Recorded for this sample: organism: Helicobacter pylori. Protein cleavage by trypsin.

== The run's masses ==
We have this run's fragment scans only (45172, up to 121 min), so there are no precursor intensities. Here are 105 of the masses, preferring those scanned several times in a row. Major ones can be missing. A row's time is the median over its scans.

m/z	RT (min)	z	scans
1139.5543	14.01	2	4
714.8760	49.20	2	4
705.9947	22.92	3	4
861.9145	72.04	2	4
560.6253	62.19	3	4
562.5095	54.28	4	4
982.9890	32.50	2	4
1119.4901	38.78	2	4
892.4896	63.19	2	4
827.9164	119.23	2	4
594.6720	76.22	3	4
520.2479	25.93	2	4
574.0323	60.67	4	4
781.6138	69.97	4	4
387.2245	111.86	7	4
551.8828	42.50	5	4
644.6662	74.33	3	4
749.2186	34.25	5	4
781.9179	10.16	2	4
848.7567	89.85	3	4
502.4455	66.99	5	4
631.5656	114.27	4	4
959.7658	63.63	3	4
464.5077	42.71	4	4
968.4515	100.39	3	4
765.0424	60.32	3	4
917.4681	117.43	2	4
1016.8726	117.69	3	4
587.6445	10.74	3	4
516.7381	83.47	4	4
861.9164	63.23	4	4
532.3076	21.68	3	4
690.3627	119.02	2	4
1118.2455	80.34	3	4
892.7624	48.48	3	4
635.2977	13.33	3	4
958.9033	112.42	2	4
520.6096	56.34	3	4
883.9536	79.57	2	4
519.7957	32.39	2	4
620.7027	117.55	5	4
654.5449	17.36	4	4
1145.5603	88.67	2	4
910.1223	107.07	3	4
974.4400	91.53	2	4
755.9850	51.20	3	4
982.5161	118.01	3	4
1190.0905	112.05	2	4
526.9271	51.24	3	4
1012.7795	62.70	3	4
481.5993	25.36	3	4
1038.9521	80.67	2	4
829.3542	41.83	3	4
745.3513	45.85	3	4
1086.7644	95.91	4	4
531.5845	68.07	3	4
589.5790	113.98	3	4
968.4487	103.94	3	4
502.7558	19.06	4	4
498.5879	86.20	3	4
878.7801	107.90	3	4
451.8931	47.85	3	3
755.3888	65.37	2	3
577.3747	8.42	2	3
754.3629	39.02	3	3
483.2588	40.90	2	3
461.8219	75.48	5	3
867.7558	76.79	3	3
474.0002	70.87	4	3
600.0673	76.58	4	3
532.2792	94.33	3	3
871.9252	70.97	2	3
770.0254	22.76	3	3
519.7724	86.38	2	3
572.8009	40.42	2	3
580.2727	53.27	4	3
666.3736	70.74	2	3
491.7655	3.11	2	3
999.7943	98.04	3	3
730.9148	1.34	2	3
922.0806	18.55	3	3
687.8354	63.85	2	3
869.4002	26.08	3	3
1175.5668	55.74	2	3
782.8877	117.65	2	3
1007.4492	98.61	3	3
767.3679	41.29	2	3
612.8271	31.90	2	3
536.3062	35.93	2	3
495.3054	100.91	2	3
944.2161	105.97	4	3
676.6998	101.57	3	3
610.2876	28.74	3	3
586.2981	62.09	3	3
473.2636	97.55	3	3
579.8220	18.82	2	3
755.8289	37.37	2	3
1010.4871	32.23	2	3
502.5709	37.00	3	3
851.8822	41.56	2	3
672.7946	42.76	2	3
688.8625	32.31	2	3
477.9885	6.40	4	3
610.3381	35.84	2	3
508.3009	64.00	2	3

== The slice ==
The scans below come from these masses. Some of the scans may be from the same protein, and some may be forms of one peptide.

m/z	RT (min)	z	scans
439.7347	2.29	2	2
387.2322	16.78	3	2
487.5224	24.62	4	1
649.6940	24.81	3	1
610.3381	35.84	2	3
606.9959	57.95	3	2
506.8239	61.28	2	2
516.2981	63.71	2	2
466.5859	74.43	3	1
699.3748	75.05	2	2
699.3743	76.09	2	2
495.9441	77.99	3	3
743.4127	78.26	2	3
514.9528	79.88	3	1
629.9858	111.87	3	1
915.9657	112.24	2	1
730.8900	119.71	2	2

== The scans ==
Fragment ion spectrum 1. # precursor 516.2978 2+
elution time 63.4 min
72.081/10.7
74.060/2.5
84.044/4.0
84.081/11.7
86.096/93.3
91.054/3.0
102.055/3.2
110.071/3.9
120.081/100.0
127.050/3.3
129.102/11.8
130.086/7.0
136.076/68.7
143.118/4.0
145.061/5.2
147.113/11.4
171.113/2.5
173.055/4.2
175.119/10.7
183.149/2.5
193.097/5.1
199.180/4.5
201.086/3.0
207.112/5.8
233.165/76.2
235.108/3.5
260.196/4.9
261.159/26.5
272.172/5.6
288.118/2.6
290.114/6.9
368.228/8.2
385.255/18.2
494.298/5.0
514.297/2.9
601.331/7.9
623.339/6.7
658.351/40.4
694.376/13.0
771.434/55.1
Possible identities:
1) FLLGSEPLR (0.99)
From: Non-peptidase homolog YmxG (ymxG, O25371)
Identified fragments:
72.081/10.7 (?)
74.060/2.5 (?)
84.044/4.0 (immonium E-H2O)
84.081/11.7 (?)
86.096/93.3 (immonium L/I)
91.054/3.0 (?)
102.055/3.2 (immonium E)
110.071/3.9 (?)
120.081/100.0 (immonium F)
127.050/3.3 (internal GS-H2O)
129.102/11.8 (?)
130.086/7.0 (?)
136.076/68.7 (?)
143.118/4.0 (internal LG-CO)
145.061/5.2 (internal GS)
147.113/11.4 (?)
171.113/2.5 (internal LG)
173.055/4.2 (?)
175.119/10.7 (y(1)+)
183.149/2.5 (?)
193.097/5.1 (?)
199.180/4.5 (?)
201.086/3.0 (?)
207.112/5.8 (?)
233.165/76.2 (a(2)+)
235.108/3.5 (?)
260.196/4.9 (?)
261.159/26.5 (b(2)+)
272.172/5.6 (?)
288.118/2.6 (?)
290.114/6.9 (?)
368.228/8.2 (y(3)-NH3+)
385.255/18.2 (y(3)+)
494.298/5.0 (?)
514.297/2.9 (y(4)+)
601.331/7.9 (y(5)+)
623.339/6.7 (?)
658.351/40.4 (y(6)+)
694.376/13.0 (?)
771.434/55.1 (y(7)+)

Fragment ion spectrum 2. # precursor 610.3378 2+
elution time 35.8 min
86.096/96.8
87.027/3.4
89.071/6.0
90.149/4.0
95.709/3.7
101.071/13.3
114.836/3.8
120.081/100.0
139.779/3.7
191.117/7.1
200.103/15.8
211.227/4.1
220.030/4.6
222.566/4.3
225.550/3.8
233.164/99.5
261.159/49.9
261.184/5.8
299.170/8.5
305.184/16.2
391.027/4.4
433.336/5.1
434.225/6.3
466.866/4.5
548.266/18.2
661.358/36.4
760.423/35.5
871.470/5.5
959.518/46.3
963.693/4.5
Possible identities:
1) LFAQVLNEGTK (0.99)
From: Non-peptidase homolog YmxG (ymxG, O25371)
Identified fragments:
86.096/96.8 (immonium L/I)
87.027/3.4 (?)
89.071/6.0 (?)
90.149/4.0 (?)
95.709/3.7 (?)
101.071/13.3 (immonium Q)
114.836/3.8 (?)
120.081/100.0 (immonium F)
139.779/3.7 (?)
191.117/7.1 (?)
200.103/15.8 (internal AQ)
211.227/4.1 (?)
220.030/4.6 (?)
222.566/4.3 (?)
225.550/3.8 (?)
233.164/99.5 (a(2)+)
261.159/49.9 (b(2)+)
261.184/5.8 (?)
299.170/8.5 (internal AQV)
305.184/16.2 (y(3)+)
391.027/4.4 (?)
433.336/5.1 (?)
434.225/6.3 (y(4)+)
466.866/4.5 (?)
548.266/18.2 (y(5)+)
661.358/36.4 (y(6)+)
760.423/35.5 (y(7)+)
871.470/5.5 (?)
959.518/46.3 (y(9)+)
963.693/4.5 (?)

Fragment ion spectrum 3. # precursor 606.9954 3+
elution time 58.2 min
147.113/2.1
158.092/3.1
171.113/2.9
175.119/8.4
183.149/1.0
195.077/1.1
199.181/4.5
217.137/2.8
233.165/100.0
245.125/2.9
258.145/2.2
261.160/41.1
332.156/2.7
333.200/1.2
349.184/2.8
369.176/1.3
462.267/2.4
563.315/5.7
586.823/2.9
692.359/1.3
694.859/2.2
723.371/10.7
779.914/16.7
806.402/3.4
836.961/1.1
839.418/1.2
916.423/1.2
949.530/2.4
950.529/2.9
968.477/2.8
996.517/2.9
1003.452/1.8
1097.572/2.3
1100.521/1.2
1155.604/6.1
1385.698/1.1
Possible identities:
1) FLLGSEPLRNETISSR (0.50)
2) FLLGSEPLRNETLSSR (0.50)
The sequence fits with Ile and with Leu.
From: Non-peptidase homolog YmxG (ymxG, O25371)
Identified fragments (top candidate):
147.113/2.1 (?)
158.092/3.1 (y(1)-NH3+)
171.113/2.9 (internal LG)
175.119/8.4 (y(1)+)
183.149/1.0 (?)
195.077/1.1 (?)
199.181/4.5 (?)
217.137/2.8 (?)
233.165/100.0 (a(2)+)
245.125/2.9 (y(2)-NH3+)
258.145/2.2 (internal LGS)
261.160/41.1 (b(2)+)
332.156/2.7 (y(3)-NH3+)
333.200/1.2 (?)
349.184/2.8 (y(3)+)
369.176/1.3 (?)
462.267/2.4 (y(4)+)
563.315/5.7 (y(5)+)
586.823/2.9 (y(10)++)
692.359/1.3 (y(6)+)
694.859/2.2 (y(12)++)
723.371/10.7 (y(13)++)
779.914/16.7 (y(14)++)
806.402/3.4 (y(7)+)
836.961/1.1 (?)
839.418/1.2 (?)
916.423/1.2 (?)
949.530/2.4 (?)
950.529/2.9 (?)
968.477/2.8 (?)
996.517/2.9 (?)
1003.452/1.8 (?)
1097.572/2.3 (?)
1100.521/1.2 (?)
1155.604/6.1 (y(10)-NH3+)
1385.698/1.1 (?)

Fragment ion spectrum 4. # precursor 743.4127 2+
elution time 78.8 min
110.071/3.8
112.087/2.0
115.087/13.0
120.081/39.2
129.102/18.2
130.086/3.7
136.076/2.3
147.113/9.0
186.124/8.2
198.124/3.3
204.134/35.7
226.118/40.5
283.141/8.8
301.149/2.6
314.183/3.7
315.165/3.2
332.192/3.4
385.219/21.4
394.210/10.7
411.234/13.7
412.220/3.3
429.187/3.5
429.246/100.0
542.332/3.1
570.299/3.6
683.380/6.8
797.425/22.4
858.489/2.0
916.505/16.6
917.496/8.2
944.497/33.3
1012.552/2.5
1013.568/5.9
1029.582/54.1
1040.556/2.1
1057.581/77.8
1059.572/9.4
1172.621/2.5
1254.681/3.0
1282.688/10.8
Possible identities:
1) RLDNALNFLPQGK (0.99)
From: Non-peptidase homolog YmxG (ymxG, O25371) (or a close relative)
Identified fragments:
110.071/3.8 (?)
112.087/2.0 (immonium R-NH3)
115.087/13.0 (?)
120.081/39.2 (immonium F)
129.102/18.2 (y(1)-H2O+)
130.086/3.7 (y(1)-NH3+)
136.076/2.3 (?)
147.113/9.0 (y(1)+)
186.124/8.2 (y(2)-H2O+)
198.124/3.3 (internal PQ-CO)
204.134/35.7 (y(2)+)
226.118/40.5 (internal PQ)
283.141/8.8 (internal PQG)
301.149/2.6 (?)
314.183/3.7 (y(3)-H2O+)
315.165/3.2 (y(3)-NH3+)
332.192/3.4 (y(3)+)
385.219/21.4 (b(3)+)
394.210/10.7 (?)
411.234/13.7 (y(4)-H2O+)
412.220/3.3 (y(4)-NH3+)
429.187/3.5 (?)
429.246/100.0 (y(4)+)
542.332/3.1 (y(5)+)
570.299/3.6 (b(5)+)
683.380/6.8 (b(6)+)
797.425/22.4 (b(7)+)
858.489/2.0 (?)
916.505/16.6 (a(8)+)
917.496/8.2 (?)
944.497/33.3 (b(8)+)
1012.552/2.5 (?)
1013.568/5.9 (?)
1029.582/54.1 (a(9)+)
1040.556/2.1 (b(9)-NH3+)
1057.581/77.8 (b(9)+)
1059.572/9.4 (?)
1172.621/2.5 (?)
1254.681/3.0 (?)
1282.688/10.8 (b(11)+)

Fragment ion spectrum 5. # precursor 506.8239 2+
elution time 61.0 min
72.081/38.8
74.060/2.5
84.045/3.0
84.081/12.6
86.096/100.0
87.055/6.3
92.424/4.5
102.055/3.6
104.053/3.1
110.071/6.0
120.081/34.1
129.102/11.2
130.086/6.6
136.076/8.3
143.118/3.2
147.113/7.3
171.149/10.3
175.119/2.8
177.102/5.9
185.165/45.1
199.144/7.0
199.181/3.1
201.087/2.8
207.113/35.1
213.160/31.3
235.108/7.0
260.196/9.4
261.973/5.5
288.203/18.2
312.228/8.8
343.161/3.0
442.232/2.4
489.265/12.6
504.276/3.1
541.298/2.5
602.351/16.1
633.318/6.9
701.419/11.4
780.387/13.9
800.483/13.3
Possible identities:
1) LVVVLGGDLK (0.99)
From: Non-peptidase homolog YmxG (ymxG, O25371)
Identified fragments:
72.081/38.8 (immonium V)
74.060/2.5 (?)
84.045/3.0 (?)
84.081/12.6 (immonium K-NH3)
86.096/100.0 (immonium L/I)
87.055/6.3 (?)
92.424/4.5 (?)
102.055/3.6 (?)
104.053/3.1 (?)
110.071/6.0 (?)
120.081/34.1 (?)
129.102/11.2 (y(1)-H2O+)
130.086/6.6 (y(1)-NH3+)
136.076/8.3 (?)
143.118/3.2 (?)
147.113/7.3 (y(1)+)
171.149/10.3 (internal VV-CO)
175.119/2.8 (?)
177.102/5.9 (?)
185.165/45.1 (a(2)+)
199.144/7.0 (internal VV)
199.181/3.1 (?)
201.087/2.8 (?)
207.113/35.1 (?)
213.160/31.3 (b(2)+)
235.108/7.0 (?)
260.196/9.4 (y(2)+)
261.973/5.5 (?)
288.203/18.2 (?)
312.228/8.8 (b(3)+)
343.161/3.0 (internal LGGD)
442.232/2.4 (?)
489.265/12.6 (y(5)+)
504.276/3.1 (?)
541.298/2.5 (?)
602.351/16.1 (y(6)+)
633.318/6.9 (?)
701.419/11.4 (y(7)+)
780.387/13.9 (?)
800.483/13.3 (y(8)+)

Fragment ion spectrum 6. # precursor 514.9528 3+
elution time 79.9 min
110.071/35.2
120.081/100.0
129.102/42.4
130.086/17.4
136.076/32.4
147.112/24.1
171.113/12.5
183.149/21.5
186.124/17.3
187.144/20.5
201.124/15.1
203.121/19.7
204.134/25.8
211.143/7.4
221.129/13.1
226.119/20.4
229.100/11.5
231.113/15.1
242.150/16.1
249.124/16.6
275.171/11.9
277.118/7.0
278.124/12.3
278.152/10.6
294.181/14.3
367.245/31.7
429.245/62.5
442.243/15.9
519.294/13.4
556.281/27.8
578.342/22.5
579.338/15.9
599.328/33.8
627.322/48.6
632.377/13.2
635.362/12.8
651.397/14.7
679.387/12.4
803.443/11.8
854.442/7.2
Against scan 4, the neutral mass is about 57.03 Da heavier. Shared peaks include scan 4's y(1)+, y(2)+ and y(4)+. Moved by the same mass: that scan's b(3)+ to 442.243, b(5)+ to 627.322, b(7)+ to 854.442.
Possible identities:
1) (cam)-RLDNALNFLPQGK (0.70)
2) RLD(cam)NALNFLPQGK (0.05)
Same sequence; the site is what is uncertain.
From: Non-peptidase homolog YmxG (ymxG, O25371) (or a close relative), if the peptide is right
Identified fragments (top candidate):
110.071/35.2 (?)
120.081/100.0 (immonium F)
129.102/42.4 (y(1)-H2O+)
130.086/17.4 (y(1)-NH3+)
136.076/32.4 (?)
147.112/24.1 (y(1)+)
171.113/12.5 (?)
183.149/21.5 (?)
186.124/17.3 (y(2)-H2O+)
187.144/20.5 (?)
201.124/15.1 (?)
203.121/19.7 (?)
204.134/25.8 (y(2)+)
211.143/7.4 (?)
221.129/13.1 (?)
226.119/20.4 (?)
229.100/11.5 (?)
231.113/15.1 (?)
242.150/16.1 (?)
249.124/16.6 (?)
275.171/11.9 (?)
277.118/7.0 (?)
278.124/12.3 (?)
278.152/10.6 (?)
294.181/14.3 (?)
367.245/31.7 (?)
429.245/62.5 (y(4)+)
442.243/15.9 (b(3)+)
519.294/13.4 (?)
556.281/27.8 (b(4)+)
578.342/22.5 (?)
579.338/15.9 (?)
599.328/33.8 (a(5)+)
627.322/48.6 (b(5)+)
632.377/13.2 (?)
635.362/12.8 (?)
651.397/14.7 (?)
679.387/12.4 (?)
803.443/11.8 (y(7)+)
854.442/7.2 (b(7)+)

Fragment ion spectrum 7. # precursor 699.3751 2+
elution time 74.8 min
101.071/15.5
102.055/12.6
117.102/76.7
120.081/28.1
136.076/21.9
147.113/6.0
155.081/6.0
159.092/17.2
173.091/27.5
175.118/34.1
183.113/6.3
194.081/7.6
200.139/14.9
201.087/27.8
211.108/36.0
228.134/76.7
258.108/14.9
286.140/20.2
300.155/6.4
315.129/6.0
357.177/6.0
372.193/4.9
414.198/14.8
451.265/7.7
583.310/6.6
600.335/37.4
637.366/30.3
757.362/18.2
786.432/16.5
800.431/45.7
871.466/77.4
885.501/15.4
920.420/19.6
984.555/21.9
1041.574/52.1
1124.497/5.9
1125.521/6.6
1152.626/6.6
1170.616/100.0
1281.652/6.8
Possible identities:
1) VQEGLAYSVYIR (0.99)
From: Non-peptidase homolog YmxG (ymxG, O25371)
Identified fragments:
101.071/15.5 (immonium Q)
102.055/12.6 (immonium E)
117.102/76.7 (?)
120.081/28.1 (?)
136.076/21.9 (immonium Y)
147.113/6.0 (?)
155.081/6.0 (?)
159.092/17.2 (?)
173.091/27.5 (?)
175.118/34.1 (y(1)+)
183.113/6.3 (?)
194.081/7.6 (?)
200.139/14.9 (a(2)+)
201.087/27.8 (?)
211.108/36.0 (b(2)-NH3+)
228.134/76.7 (b(2)+)
258.108/14.9 (internal QE)
286.140/20.2 (?)
300.155/6.4 (internal EGL)
315.129/6.0 (internal QEG)
357.177/6.0 (b(3)+)
372.193/4.9 (?)
414.198/14.8 (b(4)+)
451.265/7.7 (y(3)+)
583.310/6.6 (?)
600.335/37.4 (?)
637.366/30.3 (y(5)+)
757.362/18.2 (?)
786.432/16.5 (?)
800.431/45.7 (y(6)+)
871.466/77.4 (y(7)+)
885.501/15.4 (?)
920.420/19.6 (?)
984.555/21.9 (y(8)+)
1041.574/52.1 (y(9)+)
1124.497/5.9 (?)
1125.521/6.6 (?)
1152.626/6.6 (?)
1170.616/100.0 (y(10)+)
1281.652/6.8 (y(11)-NH3+)

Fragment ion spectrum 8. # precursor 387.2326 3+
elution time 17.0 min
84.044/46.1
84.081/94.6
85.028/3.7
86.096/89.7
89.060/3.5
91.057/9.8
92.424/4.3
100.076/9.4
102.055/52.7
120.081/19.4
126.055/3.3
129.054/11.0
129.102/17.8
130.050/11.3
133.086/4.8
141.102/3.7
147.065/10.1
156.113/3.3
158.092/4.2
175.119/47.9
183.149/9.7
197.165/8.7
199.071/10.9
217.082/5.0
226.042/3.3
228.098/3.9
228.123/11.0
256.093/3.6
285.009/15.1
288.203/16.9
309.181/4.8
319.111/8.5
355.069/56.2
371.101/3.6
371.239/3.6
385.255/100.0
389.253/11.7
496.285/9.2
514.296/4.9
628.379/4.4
Relative to scan 1, this peptide measures about 128.09 Da heavier. Shared peaks include scan 1's y(1)+, y(3)+ and y(4)+. Shifted by that mass: scan 1's b(2)+ to 389.253 (b(3)+ here).
Possible identities:
1) KFLLGSEPLR (0.99)
From: Non-peptidase homolog YmxG (ymxG, O25371)
Identified fragments:
84.044/46.1 (immonium E-H2O)
84.081/94.6 (immonium K-NH3)
85.028/3.7 (?)
86.096/89.7 (immonium L/I)
89.060/3.5 (?)
91.057/9.8 (?)
92.424/4.3 (?)
100.076/9.4 (?)
102.055/52.7 (immonium E)
120.081/19.4 (immonium F)
126.055/3.3 (?)
129.054/11.0 (?)
129.102/17.8 (?)
130.050/11.3 (?)
133.086/4.8 (?)
141.102/3.7 (?)
147.065/10.1 (?)
156.113/3.3 (?)
158.092/4.2 (y(1)-NH3+)
175.119/47.9 (y(1)+)
183.149/9.7 (?)
197.165/8.7 (?)
199.071/10.9 (internal SE-H2O)
217.082/5.0 (internal SE)
226.042/3.3 (?)
228.098/3.9 (?)
228.123/11.0 (?)
256.093/3.6 (?)
285.009/15.1 (?)
288.203/16.9 (y(2)+)
309.181/4.8 (?)
319.111/8.5 (?)
355.069/56.2 (?)
371.101/3.6 (?)
371.239/3.6 (b(3)-H2O+)
385.255/100.0 (y(3)+)
389.253/11.7 (b(3)+)
496.285/9.2 (y(4)-H2O+)
514.296/4.9 (y(4)+)
628.379/4.4 (b(6)-H2O+)

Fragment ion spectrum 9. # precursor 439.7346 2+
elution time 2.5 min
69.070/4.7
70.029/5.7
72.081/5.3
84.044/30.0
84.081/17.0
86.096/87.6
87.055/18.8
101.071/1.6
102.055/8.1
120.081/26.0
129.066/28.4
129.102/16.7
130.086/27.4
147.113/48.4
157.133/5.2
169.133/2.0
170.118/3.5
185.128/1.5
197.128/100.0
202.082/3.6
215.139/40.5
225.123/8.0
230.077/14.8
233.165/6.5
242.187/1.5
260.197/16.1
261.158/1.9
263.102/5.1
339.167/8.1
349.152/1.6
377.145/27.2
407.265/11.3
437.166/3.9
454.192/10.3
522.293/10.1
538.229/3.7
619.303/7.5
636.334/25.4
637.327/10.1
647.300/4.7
Possible identities:
1) EINDFIK (0.95)
From: Non-peptidase homolog YmxG (ymxG, O25371)
Identified fragments:
69.070/4.7 (?)
70.029/5.7 (?)
72.081/5.3 (?)
84.044/30.0 (immonium E-H2O)
84.081/17.0 (immonium K-NH3)
86.096/87.6 (immonium L/I)
87.055/18.8 (immonium N)
101.071/1.6 (?)
102.055/8.1 (a(1)+)
120.081/26.0 (immonium F)
129.066/28.4 (?)
129.102/16.7 (y(1)-H2O+)
130.086/27.4 (y(1)-NH3+)
147.113/48.4 (y(1)+)
157.133/5.2 (?)
169.133/2.0 (?)
170.118/3.5 (?)
185.128/1.5 (?)
197.128/100.0 (?)
202.082/3.6 (internal ND-CO)
215.139/40.5 (a(2)+)
225.123/8.0 (b(2)-H2O+)
230.077/14.8 (internal ND)
233.165/6.5 (internal FI-CO)
242.187/1.5 (y(2)-H2O+)
260.197/16.1 (y(2)+)
261.158/1.9 (internal FI)
263.102/5.1 (internal DF)
339.167/8.1 (b(3)-H2O+)
349.152/1.6 (?)
377.145/27.2 (internal NDF)
407.265/11.3 (y(3)+)
437.166/3.9 (?)
454.192/10.3 (b(4)-H2O+)
522.293/10.1 (y(4)+)
538.229/3.7 (?)
619.303/7.5 (y(5)-NH3+)
636.334/25.4 (y(5)+)
637.327/10.1 (?)
647.300/4.7 (?)

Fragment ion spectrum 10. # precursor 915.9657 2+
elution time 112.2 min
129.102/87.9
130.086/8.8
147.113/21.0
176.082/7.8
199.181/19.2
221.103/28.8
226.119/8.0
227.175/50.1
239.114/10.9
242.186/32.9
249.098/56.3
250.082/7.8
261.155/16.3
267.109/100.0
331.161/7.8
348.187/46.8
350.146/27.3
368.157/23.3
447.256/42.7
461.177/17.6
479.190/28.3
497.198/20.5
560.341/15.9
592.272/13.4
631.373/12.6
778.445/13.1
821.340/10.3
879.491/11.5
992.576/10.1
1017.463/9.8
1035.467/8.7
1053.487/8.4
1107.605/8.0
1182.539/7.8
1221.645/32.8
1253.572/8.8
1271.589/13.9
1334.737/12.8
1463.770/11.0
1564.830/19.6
Possible identities:
1) EHTEINDLTFAIVSNK (0.99)
From: a variant or close relative of Non-peptidase homolog YmxG (ymxG, O25371)
Identified fragments:
129.102/87.9 (y(1)-H2O+)
130.086/8.8 (y(1)-NH3+)
147.113/21.0 (y(1)+)
176.082/7.8 (?)
199.181/19.2 (?)
221.103/28.8 (?)
226.119/8.0 (?)
227.175/50.1 (?)
239.114/10.9 (a(2)+)
242.186/32.9 (?)
249.098/56.3 (b(2)-H2O+)
250.082/7.8 (?)
261.155/16.3 (y(2)+)
267.109/100.0 (b(2)+)
331.161/7.8 (y(3)-NH3+)
348.187/46.8 (y(3)+)
350.146/27.3 (b(3)-H2O+)
368.157/23.3 (b(3)+)
447.256/42.7 (y(4)+)
461.177/17.6 (?)
479.190/28.3 (b(4)-H2O+)
497.198/20.5 (b(4)+)
560.341/15.9 (y(5)+)
592.272/13.4 (b(5)-H2O+)
631.373/12.6 (y(6)+)
778.445/13.1 (y(7)+)
821.340/10.3 (b(7)-H2O+)
879.491/11.5 (y(8)+)
992.576/10.1 (y(9)+)
1017.463/9.8 (?)
1035.467/8.7 (b(9)-H2O+)
1053.487/8.4 (b(9)+)
1107.605/8.0 (y(10)+)
1182.539/7.8 (b(10)-H2O+)
1221.645/32.8 (y(11)+)
1253.572/8.8 (b(11)-H2O+)
1271.589/13.9 (b(11)+)
1334.737/12.8 (y(12)+)
1463.770/11.0 (y(13)+)
1564.830/19.6 (y(14)+)

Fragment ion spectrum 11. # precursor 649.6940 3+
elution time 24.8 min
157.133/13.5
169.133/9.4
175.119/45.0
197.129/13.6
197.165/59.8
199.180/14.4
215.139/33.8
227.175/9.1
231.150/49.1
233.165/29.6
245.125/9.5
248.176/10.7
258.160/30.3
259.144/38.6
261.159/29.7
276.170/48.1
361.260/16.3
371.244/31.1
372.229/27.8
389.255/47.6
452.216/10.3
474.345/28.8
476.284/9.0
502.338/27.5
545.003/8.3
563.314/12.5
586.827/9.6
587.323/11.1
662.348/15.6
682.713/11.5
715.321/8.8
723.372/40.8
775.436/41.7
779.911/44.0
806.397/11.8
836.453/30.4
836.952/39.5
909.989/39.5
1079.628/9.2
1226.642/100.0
Possible identities:
1) KFLLGSEPLRNETISSR (0.50)
2) KFLLGSEPLRNETLSSR (0.50)
The sequence fits with Ile and with Leu.
From: Non-peptidase homolog YmxG (ymxG, O25371)
Identified fragments (top candidate):
157.133/13.5 (?)
169.133/9.4 (?)
175.119/45.0 (y(1)+)
197.129/13.6 (internal TI-H2O)
197.165/59.8 (?)
199.180/14.4 (internal LL-CO)
215.139/33.8 (internal TI)
227.175/9.1 (internal LL)
231.150/49.1 (?)
233.165/29.6 (internal FL-CO)
245.125/9.5 (y(2)-NH3+)
248.176/10.7 (a(2)+)
258.160/30.3 (b(2)-H2O+)
259.144/38.6 (b(2)-NH3+)
261.159/29.7 (internal FL)
276.170/48.1 (b(2)+)
361.260/16.3 (a(3)+)
371.244/31.1 (b(3)-H2O+)
372.229/27.8 (b(3)-NH3+)
389.255/47.6 (b(3)+)
452.216/10.3 (?)
474.345/28.8 (a(4)+)
476.284/9.0 (?)
502.338/27.5 (b(4)+)
545.003/8.3 (?)
563.314/12.5 (y(5)+)
586.827/9.6 (y(10)++)
587.323/11.1 (?)
662.348/15.6 (?)
682.713/11.5 (?)
715.321/8.8 (?)
723.372/40.8 (y(13)++)
775.436/41.7 (b(7)+)
779.911/44.0 (y(14)++)
806.397/11.8 (y(7)+)
836.453/30.4 (y(15)++)
836.952/39.5 (y(15)++ isotope)
909.989/39.5 (y(16)++)
1079.628/9.2 (?)
1226.642/100.0 (?)

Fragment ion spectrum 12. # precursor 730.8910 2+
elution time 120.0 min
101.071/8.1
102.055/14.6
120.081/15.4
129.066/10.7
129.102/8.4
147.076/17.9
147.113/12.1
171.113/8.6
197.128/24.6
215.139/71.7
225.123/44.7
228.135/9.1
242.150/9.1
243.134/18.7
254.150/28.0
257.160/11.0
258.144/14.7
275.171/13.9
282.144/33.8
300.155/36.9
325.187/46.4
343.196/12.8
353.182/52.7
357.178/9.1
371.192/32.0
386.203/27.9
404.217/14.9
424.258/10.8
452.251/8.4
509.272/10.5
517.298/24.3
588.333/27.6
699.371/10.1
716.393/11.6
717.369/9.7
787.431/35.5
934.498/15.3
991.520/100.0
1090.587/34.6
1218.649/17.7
Possible identities:
1) ELGAVGFAQALEQK (0.99)
From: a variant or close relative of Non-peptidase homolog YmxG (ymxG, O25371)
Identified fragments:
101.071/8.1 (immonium Q)
102.055/14.6 (a(1)+)
120.081/15.4 (immonium F)
129.066/10.7 (internal GA)
129.102/8.4 (y(1)-H2O+)
147.076/17.9 (?)
147.113/12.1 (y(1)+)
171.113/8.6 (internal LG)
197.128/24.6 (?)
215.139/71.7 (a(2)+)
225.123/44.7 (b(2)-H2O+)
228.135/9.1 (internal GAV)
242.150/9.1 (internal LGA)
243.134/18.7 (b(2)+)
254.150/28.0 (?)
257.160/11.0 (y(2)-H2O+)
258.144/14.7 (y(2)-NH3+)
275.171/13.9 (y(2)+)
282.144/33.8 (b(3)-H2O+)
300.155/36.9 (b(3)+)
325.187/46.4 (?)
343.196/12.8 (a(4)+)
353.182/52.7 (b(4)-H2O+)
357.178/9.1 (?)
371.192/32.0 (b(4)+)
386.203/27.9 (y(3)-H2O+)
404.217/14.9 (y(3)+)
424.258/10.8 (?)
452.251/8.4 (b(5)-H2O+)
509.272/10.5 (b(6)-H2O+)
517.298/24.3 (y(4)+)
588.333/27.6 (y(5)+)
699.371/10.1 (y(6)-NH3+)
716.393/11.6 (y(6)+)
717.369/9.7 (?)
787.431/35.5 (y(7)+)
934.498/15.3 (y(8)+)
991.520/100.0 (y(9)+)
1090.587/34.6 (y(10)+)
1218.649/17.7 (y(12)+)

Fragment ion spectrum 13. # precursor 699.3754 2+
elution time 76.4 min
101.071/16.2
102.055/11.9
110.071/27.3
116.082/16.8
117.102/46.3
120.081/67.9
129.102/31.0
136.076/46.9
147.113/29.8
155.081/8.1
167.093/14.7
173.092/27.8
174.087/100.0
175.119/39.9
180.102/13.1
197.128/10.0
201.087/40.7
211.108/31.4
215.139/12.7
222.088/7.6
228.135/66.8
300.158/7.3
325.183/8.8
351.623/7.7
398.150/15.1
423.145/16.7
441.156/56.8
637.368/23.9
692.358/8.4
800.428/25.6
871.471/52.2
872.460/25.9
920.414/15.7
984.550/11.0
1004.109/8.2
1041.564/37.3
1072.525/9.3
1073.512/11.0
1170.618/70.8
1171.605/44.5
The same precursor as scan 7, but 2 min later. Shared peaks include that scan's b(2)+, y(1)+, y(5)+, y(6)+, y(7)+, y(8)+, y(9)+ and y(10)+.
Possible identities:
1) VQEGLAYSVYIR (0.99)
From: Non-peptidase homolog YmxG (ymxG, O25371)
Identified fragments:
101.071/16.2 (immonium Q)
102.055/11.9 (immonium E)
110.071/27.3 (?)
116.082/16.8 (?)
117.102/46.3 (?)
120.081/67.9 (?)
129.102/31.0 (?)
136.076/46.9 (immonium Y)
147.113/29.8 (?)
155.081/8.1 (?)
167.093/14.7 (?)
173.092/27.8 (?)
174.087/100.0 (?)
175.119/39.9 (y(1)+)
180.102/13.1 (?)
197.128/10.0 (?)
201.087/40.7 (?)
211.108/31.4 (b(2)-NH3+)
215.139/12.7 (?)
222.088/7.6 (?)
228.135/66.8 (b(2)+)
300.158/7.3 (internal EGL)
325.183/8.8 (?)
351.623/7.7 (?)
398.150/15.1 (?)
423.145/16.7 (?)
441.156/56.8 (?)
637.368/23.9 (y(5)+)
692.358/8.4 (?)
800.428/25.6 (y(6)+)
871.471/52.2 (y(7)+)
872.460/25.9 (?)
920.414/15.7 (?)
984.550/11.0 (y(8)+)
1004.109/8.2 (?)
1041.564/37.3 (y(9)+)
1072.525/9.3 (?)
1073.512/11.0 (?)
1170.618/70.8 (y(10)+)
1171.605/44.5 (?)

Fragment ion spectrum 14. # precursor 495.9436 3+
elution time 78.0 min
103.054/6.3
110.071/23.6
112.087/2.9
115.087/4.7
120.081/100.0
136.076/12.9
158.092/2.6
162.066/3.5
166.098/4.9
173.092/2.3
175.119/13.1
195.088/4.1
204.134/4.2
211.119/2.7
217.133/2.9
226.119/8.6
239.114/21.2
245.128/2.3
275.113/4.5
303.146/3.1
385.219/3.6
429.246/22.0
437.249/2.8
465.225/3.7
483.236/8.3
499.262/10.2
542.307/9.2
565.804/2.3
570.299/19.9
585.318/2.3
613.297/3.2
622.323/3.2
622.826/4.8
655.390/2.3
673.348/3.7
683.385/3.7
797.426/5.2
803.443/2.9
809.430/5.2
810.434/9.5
Same neutral mass as scan 4, in a different charge state. Recurring here: that scan's b(3)+, b(5)+, b(6)+, b(7)+, y(2)+ and y(4)+.
Possible identities:
1) RLDNALNFLPQGK (0.99)
From: Non-peptidase homolog YmxG (ymxG, O25371) (or a close relative)
Identified fragments:
103.054/6.3 (?)
110.071/23.6 (?)
112.087/2.9 (immonium R-NH3)
115.087/4.7 (?)
120.081/100.0 (immonium F)
136.076/12.9 (?)
158.092/2.6 (?)
162.066/3.5 (?)
166.098/4.9 (?)
173.092/2.3 (?)
175.119/13.1 (?)
195.088/4.1 (?)
204.134/4.2 (y(2)+)
211.119/2.7 (?)
217.133/2.9 (?)
226.119/8.6 (internal PQ)
239.114/21.2 (?)
245.128/2.3 (?)
275.113/4.5 (?)
303.146/3.1 (?)
385.219/3.6 (b(3)+)
429.246/22.0 (y(4)+)
437.249/2.8 (?)
465.225/3.7 (?)
483.236/8.3 (?)
499.262/10.2 (b(4)+)
542.307/9.2 (a(5)+)
565.804/2.3 (?)
570.299/19.9 (b(5)+)
585.318/2.3 (?)
613.297/3.2 (?)
622.323/3.2 (?)
622.826/4.8 (?)
655.390/2.3 (a(6)+)
673.348/3.7 (?)
683.385/3.7 (b(6)+)
797.426/5.2 (b(7)+)
803.443/2.9 (y(7)+)
809.430/5.2 (?)
810.434/9.5 (?)

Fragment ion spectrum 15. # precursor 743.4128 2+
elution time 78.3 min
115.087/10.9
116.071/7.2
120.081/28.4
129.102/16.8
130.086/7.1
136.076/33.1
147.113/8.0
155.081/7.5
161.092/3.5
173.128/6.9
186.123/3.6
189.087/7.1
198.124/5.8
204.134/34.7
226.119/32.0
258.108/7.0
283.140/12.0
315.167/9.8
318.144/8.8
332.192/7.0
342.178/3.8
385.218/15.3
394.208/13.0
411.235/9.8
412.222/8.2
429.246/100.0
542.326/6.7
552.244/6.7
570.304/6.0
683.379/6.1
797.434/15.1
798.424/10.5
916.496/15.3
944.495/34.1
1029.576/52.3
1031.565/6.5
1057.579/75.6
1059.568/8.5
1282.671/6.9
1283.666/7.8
Same precursor as scan 4. Recurring here: scan 4's b(8)+, b(9)+, b(11)+, y(1)+, y(2)+, y(3)+, y(4)+ and y(5)+.
Possible identities:
1) RLDNALNFLPQGK (0.99)
From: Non-peptidase homolog YmxG (ymxG, O25371) (or a close relative)
Identified fragments:
115.087/10.9 (?)
116.071/7.2 (?)
120.081/28.4 (immonium F)
129.102/16.8 (y(1)-H2O+)
130.086/7.1 (y(1)-NH3+)
136.076/33.1 (?)
147.113/8.0 (y(1)+)
155.081/7.5 (?)
161.092/3.5 (?)
173.128/6.9 (?)
186.123/3.6 (y(2)-H2O+)
189.087/7.1 (?)
198.124/5.8 (internal PQ-CO)
204.134/34.7 (y(2)+)
226.119/32.0 (internal PQ)
258.108/7.0 (?)
283.140/12.0 (internal PQG)
315.167/9.8 (y(3)-NH3+)
318.144/8.8 (?)
332.192/7.0 (y(3)+)
342.178/3.8 (?)
385.218/15.3 (b(3)+)
394.208/13.0 (?)
411.235/9.8 (y(4)-H2O+)
412.222/8.2 (y(4)-NH3+)
429.246/100.0 (y(4)+)
542.326/6.7 (y(5)+)
552.244/6.7 (?)
570.304/6.0 (b(5)+)
683.379/6.1 (b(6)+)
797.434/15.1 (b(7)+)
798.424/10.5 (?)
916.496/15.3 (a(8)+)
944.495/34.1 (b(8)+)
1029.576/52.3 (?)
1031.565/6.5 (?)
1057.579/75.6 (b(9)+)
1059.568/8.5 (?)
1282.671/6.9 (b(11)+)
1283.666/7.8 (b(11)+ isotope)

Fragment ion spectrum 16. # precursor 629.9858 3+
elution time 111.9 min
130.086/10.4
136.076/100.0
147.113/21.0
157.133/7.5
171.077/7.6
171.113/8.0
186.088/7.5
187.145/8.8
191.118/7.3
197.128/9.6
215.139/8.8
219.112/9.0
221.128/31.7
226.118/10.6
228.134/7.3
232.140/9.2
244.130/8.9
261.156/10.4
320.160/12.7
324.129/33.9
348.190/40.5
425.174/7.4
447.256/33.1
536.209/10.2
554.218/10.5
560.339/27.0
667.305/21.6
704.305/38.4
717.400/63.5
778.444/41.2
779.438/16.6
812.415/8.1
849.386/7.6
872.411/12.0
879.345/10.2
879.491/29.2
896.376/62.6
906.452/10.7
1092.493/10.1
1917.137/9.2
Possible identities:
1) (cam)-EHTEINDLTFAIVSNK (0.45)
2) EH(cam)TEINDLTFAIVSNK (0.25)
3) E(cam)HTEINDLTFAIVSNK (0.05)
Same sequence; the site is what is uncertain.
From: a variant or close relative of Non-peptidase homolog YmxG (ymxG, O25371), if the peptide is right
Identified fragments (top candidate):
130.086/10.4 (y(1)-NH3+)
136.076/100.0 (?)
147.113/21.0 (y(1)+)
157.133/7.5 (?)
171.077/7.6 (?)
171.113/8.0 (?)
186.088/7.5 (?)
187.145/8.8 (internal LT-CO)
191.118/7.3 (internal FA-CO)
197.128/9.6 (internal LT-H2O)
215.139/8.8 (internal LT)
219.112/9.0 (internal FA)
221.128/31.7 (?)
226.118/10.6 (?)
228.134/7.3 (internal IN)
232.140/9.2 (?)
244.130/8.9 (y(2)-NH3+)
261.156/10.4 (y(2)+)
320.160/12.7 (internal TFA)
324.129/33.9 (b(2)+)
348.190/40.5 (y(3)+)
425.174/7.4 (b(3)+)
447.256/33.1 (y(4)+)
536.209/10.2 (b(4)-H2O+)
554.218/10.5 (b(4)+)
560.339/27.0 (y(5)+)
667.305/21.6 (b(5)+)
704.305/38.4 (?)
717.400/63.5 (?)
778.444/41.2 (y(7)+)
779.438/16.6 (?)
812.415/8.1 (?)
849.386/7.6 (?)
872.411/12.0 (?)
879.345/10.2 (b(7)-NH3+)
879.491/29.2 (y(8)+)
896.376/62.6 (b(7)+)
906.452/10.7 (?)
1092.493/10.1 (b(9)-H2O+)
1917.137/9.2 (?)

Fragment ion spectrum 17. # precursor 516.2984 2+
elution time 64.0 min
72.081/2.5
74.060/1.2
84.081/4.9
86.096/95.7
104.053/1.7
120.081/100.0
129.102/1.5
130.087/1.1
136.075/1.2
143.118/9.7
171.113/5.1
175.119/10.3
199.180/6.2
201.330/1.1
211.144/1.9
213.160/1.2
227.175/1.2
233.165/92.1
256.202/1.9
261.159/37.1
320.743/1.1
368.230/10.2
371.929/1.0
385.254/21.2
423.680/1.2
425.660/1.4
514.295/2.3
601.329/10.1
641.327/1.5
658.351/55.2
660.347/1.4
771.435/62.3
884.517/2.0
The same precursor as scan 1. Shared peaks include that scan's b(2)+, y(1)+, y(3)+, y(4)+, y(5)+, y(6)+ and y(7)+.
Possible identities:
1) FLLGSEPLR (0.99)
From: Non-peptidase homolog YmxG (ymxG, O25371)
Identified fragments:
72.081/2.5 (?)
74.060/1.2 (?)
84.081/4.9 (?)
86.096/95.7 (immonium L/I)
104.053/1.7 (?)
120.081/100.0 (immonium F)
129.102/1.5 (?)
130.087/1.1 (?)
136.075/1.2 (?)
143.118/9.7 (internal LG-CO)
171.113/5.1 (internal LG)
175.119/10.3 (y(1)+)
199.180/6.2 (internal LL-CO)
201.330/1.1 (?)
211.144/1.9 (internal PL)
213.160/1.2 (?)
227.175/1.2 (internal LL)
233.165/92.1 (a(2)+)
256.202/1.9 (?)
261.159/37.1 (b(2)+)
320.743/1.1 (?)
368.230/10.2 (y(3)-NH3+)
371.929/1.0 (?)
385.254/21.2 (y(3)+)
423.680/1.2 (?)
425.660/1.4 (?)
514.295/2.3 (y(4)+)
601.329/10.1 (y(5)+)
641.327/1.5 (y(6)-NH3+)
658.351/55.2 (y(6)+)
660.347/1.4 (?)
771.435/62.3 (y(7)+)
884.517/2.0 (y(8)+)

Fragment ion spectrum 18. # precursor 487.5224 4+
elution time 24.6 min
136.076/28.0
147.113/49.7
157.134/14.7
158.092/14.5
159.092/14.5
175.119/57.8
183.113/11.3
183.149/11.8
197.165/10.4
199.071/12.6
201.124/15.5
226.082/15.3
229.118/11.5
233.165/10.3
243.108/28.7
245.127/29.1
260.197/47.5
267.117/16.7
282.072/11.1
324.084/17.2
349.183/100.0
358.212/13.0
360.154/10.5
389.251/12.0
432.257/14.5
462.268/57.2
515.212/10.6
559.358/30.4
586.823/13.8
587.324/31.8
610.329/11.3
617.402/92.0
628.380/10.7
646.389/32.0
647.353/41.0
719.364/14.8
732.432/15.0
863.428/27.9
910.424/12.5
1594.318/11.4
Possible identities:
1) KFLLGSEPLRNETISSR (0.45)
2) KFLLGSEPLRNETLSSR (0.45)
The sequence fits with Ile and with Leu.
From: Non-peptidase homolog YmxG (ymxG, O25371)
Identified fragments (top candidate):
136.076/28.0 (?)
147.113/49.7 (?)
157.134/14.7 (?)
158.092/14.5 (y(1)-NH3+)
159.092/14.5 (?)
175.119/57.8 (y(1)+)
183.113/11.3 (?)
183.149/11.8 (?)
197.165/10.4 (?)
199.071/12.6 (?)
201.124/15.5 (?)
226.082/15.3 (?)
229.118/11.5 (?)
233.165/10.3 (?)
243.108/28.7 (?)
245.127/29.1 (y(2)-NH3+)
260.197/47.5 (?)
267.117/16.7 (?)
282.072/11.1 (?)
324.084/17.2 (?)
349.183/100.0 (y(3)+)
358.212/13.0 (?)
360.154/10.5 (?)
389.251/12.0 (b(3)+)
432.257/14.5 (?)
462.268/57.2 (y(4)+)
515.212/10.6 (?)
559.358/30.4 (b(5)+)
586.823/13.8 (y(10)++)
587.324/31.8 (?)
610.329/11.3 (internal PLRNE)
617.402/92.0 (?)
628.380/10.7 (b(6)-H2O+)
646.389/32.0 (b(6)+)
647.353/41.0 (?)
719.364/14.8 (?)
732.432/15.0 (?)
863.428/27.9 (?)
910.424/12.5 (?)
1594.318/11.4 (?)

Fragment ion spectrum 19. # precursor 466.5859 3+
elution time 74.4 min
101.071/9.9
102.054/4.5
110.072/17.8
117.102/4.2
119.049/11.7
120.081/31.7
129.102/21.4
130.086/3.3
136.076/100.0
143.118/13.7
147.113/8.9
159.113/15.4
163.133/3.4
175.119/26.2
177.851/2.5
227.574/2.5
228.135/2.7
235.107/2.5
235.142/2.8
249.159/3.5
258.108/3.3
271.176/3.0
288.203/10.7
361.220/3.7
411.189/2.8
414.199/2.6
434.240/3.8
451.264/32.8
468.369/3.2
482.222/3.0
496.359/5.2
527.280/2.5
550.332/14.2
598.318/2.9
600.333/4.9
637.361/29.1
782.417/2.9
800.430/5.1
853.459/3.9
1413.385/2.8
The same neutral mass as scan 7, in a different charge state and at about the same time. The peaks in common include that scan's b(2)+, b(4)+, y(1)+, y(3)+, y(5)+ and y(6)+.
Possible identities:
1) VQEGLAYSVYIR (0.99)
From: Non-peptidase homolog YmxG (ymxG, O25371)
Identified fragments:
101.071/9.9 (immonium Q)
102.054/4.5 (immonium E)
110.072/17.8 (?)
117.102/4.2 (?)
119.049/11.7 (?)
120.081/31.7 (?)
129.102/21.4 (?)
130.086/3.3 (?)
136.076/100.0 (immonium Y)
143.118/13.7 (?)
147.113/8.9 (?)
159.113/15.4 (?)
163.133/3.4 (?)
175.119/26.2 (y(1)+)
177.851/2.5 (?)
227.574/2.5 (?)
228.135/2.7 (b(2)+)
235.107/2.5 (internal AY)
235.142/2.8 (?)
249.159/3.5 (?)
258.108/3.3 (internal QE)
271.176/3.0 (y(2)-NH3+)
288.203/10.7 (y(2)+)
361.220/3.7 (?)
411.189/2.8 (?)
414.199/2.6 (b(4)+)
434.240/3.8 (y(3)-NH3+)
451.264/32.8 (y(3)+)
468.369/3.2 (?)
482.222/3.0 (?)
496.359/5.2 (?)
527.280/2.5 (b(5)+)
550.332/14.2 (y(4)+)
598.318/2.9 (b(6)+)
600.333/4.9 (?)
637.361/29.1 (y(5)+)
782.417/2.9 (y(6)-H2O+)
800.430/5.1 (y(6)+)
853.459/3.9 (y(7)-H2O+)
1413.385/2.8 (?)

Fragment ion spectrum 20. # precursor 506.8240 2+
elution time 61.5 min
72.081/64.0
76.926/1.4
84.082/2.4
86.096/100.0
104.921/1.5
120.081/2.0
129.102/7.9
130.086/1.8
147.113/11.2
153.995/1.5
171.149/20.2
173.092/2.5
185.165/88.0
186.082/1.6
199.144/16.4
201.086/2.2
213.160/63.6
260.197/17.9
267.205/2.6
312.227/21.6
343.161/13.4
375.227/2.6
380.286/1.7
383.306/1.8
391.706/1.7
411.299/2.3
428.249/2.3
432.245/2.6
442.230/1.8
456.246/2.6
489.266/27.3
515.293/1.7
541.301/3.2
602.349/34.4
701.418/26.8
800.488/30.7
The same precursor as scan 5. The peaks in common include scan 5's b(2)+, b(3)+, y(1)+, y(2)+, y(5)+, y(6)+, y(7)+ and y(8)+.
Possible identities:
1) LVVVLGGDLK (0.99)
From: Non-peptidase homolog YmxG (ymxG, O25371)
Identified fragments:
72.081/64.0 (immonium V)
76.926/1.4 (?)
84.082/2.4 (immonium K-NH3)
86.096/100.0 (immonium L/I)
104.921/1.5 (?)
120.081/2.0 (?)
129.102/7.9 (y(1)-H2O+)
130.086/1.8 (y(1)-NH3+)
147.113/11.2 (y(1)+)
153.995/1.5 (?)
171.149/20.2 (internal VV-CO)
173.092/2.5 (?)
185.165/88.0 (a(2)+)
186.082/1.6 (?)
199.144/16.4 (internal VV)
201.086/2.2 (?)
213.160/63.6 (b(2)+)
260.197/17.9 (y(2)+)
267.205/2.6 (?)
312.227/21.6 (b(3)+)
343.161/13.4 (internal LGGD)
375.227/2.6 (y(3)+)
380.286/1.7 (?)
383.306/1.8 (?)
391.706/1.7 (?)
411.299/2.3 (b(4)+)
428.249/2.3 (?)
432.245/2.6 (y(4)+)
442.230/1.8 (?)
456.246/2.6 (?)
489.266/27.3 (y(5)+)
515.293/1.7 (?)
541.301/3.2 (?)
602.349/34.4 (y(6)+)
701.418/26.8 (y(7)+)
800.488/30.7 (y(8)+)

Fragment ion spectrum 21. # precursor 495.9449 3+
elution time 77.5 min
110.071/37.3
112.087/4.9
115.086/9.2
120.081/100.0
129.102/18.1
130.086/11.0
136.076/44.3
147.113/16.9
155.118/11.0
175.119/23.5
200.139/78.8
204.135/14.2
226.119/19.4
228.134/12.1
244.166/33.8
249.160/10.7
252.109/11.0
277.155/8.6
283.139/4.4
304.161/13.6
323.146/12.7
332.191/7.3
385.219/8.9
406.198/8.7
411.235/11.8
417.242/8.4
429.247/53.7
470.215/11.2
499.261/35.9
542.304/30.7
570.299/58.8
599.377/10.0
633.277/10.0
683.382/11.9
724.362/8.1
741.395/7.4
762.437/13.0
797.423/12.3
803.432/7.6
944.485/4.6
The same neutral mass as scan 15, in a different charge state. Recurring here: that scan's b(5)+, b(6)+, b(7)+, b(8)+, y(1)+, y(2)+, y(3)+ and y(4)+.
Possible identities:
1) RLDNALNFLPQGK (0.99)
From: Non-peptidase homolog YmxG (ymxG, O25371) (or a close relative)
Identified fragments:
110.071/37.3 (?)
112.087/4.9 (immonium R-NH3)
115.086/9.2 (?)
120.081/100.0 (immonium F)
129.102/18.1 (y(1)-H2O+)
130.086/11.0 (y(1)-NH3+)
136.076/44.3 (?)
147.113/16.9 (y(1)+)
155.118/11.0 (?)
175.119/23.5 (?)
200.139/78.8 (internal LN-CO)
204.135/14.2 (y(2)+)
226.119/19.4 (internal PQ)
228.134/12.1 (internal LN)
244.166/33.8 (?)
249.160/10.7 (?)
252.109/11.0 (?)
277.155/8.6 (?)
283.139/4.4 (internal PQG)
304.161/13.6 (?)
323.146/12.7 (?)
332.191/7.3 (y(3)+)
385.219/8.9 (b(3)+)
406.198/8.7 (?)
411.235/11.8 (y(4)-H2O+)
417.242/8.4 (?)
429.247/53.7 (y(4)+)
470.215/11.2 (?)
499.261/35.9 (b(4)+)
542.304/30.7 (a(5)+)
570.299/58.8 (b(5)+)
599.377/10.0 (?)
633.277/10.0 (?)
683.382/11.9 (b(6)+)
724.362/8.1 (?)
741.395/7.4 (?)
762.437/13.0 (?)
797.423/12.3 (b(7)+)
803.432/7.6 (y(7)+)
944.485/4.6 (b(8)+)

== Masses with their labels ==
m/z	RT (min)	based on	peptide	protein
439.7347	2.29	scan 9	EINDFIK	ymxG
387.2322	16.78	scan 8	KFLLGSEPLR	ymxG
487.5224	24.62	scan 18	KFLLGSEPLRNETISSR (I or L uncertain)	ymxG
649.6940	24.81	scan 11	KFLLGSEPLRNETISSR (I or L uncertain)	ymxG
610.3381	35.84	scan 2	LFAQVLNEGTK	ymxG
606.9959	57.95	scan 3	FLLGSEPLRNETISSR (I or L uncertain)	ymxG
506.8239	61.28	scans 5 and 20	LVVVLGGDLK	ymxG
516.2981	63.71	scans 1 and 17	FLLGSEPLR	ymxG
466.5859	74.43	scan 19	VQEGLAYSVYIR	ymxG
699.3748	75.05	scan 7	VQEGLAYSVYIR	ymxG
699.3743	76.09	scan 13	VQEGLAYSVYIR	ymxG
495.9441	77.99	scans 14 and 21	RLDNALNFLPQGK	ymxG (or a close relative)
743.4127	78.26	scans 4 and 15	RLDNALNFLPQGK	ymxG (or a close relative)
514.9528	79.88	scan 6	(cam)-RLDNALNFLPQGK (uncertain)	ymxG (or a close relative), if the peptide is right
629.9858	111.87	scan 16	(cam)-EHTEINDLTFAIVSNK (only a guess)	a variant or close relative of ymxG, if the peptide is right
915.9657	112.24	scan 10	EHTEINDLTFAIVSNK	a variant or close relative of ymxG
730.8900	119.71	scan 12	ELGAVGFAQALEQK	a variant or close relative of ymxG

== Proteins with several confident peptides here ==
- Scans 1, 2, 3, 4, 5, 7, 8, 9, 10, 11, 12, 13, 14, 15, 17, 18, 19, 20 and 21: 11 peptides of Non-peptidase homolog YmxG (ymxG, O25371) or of its close relatives. Scans 6 and 16 may belong here too.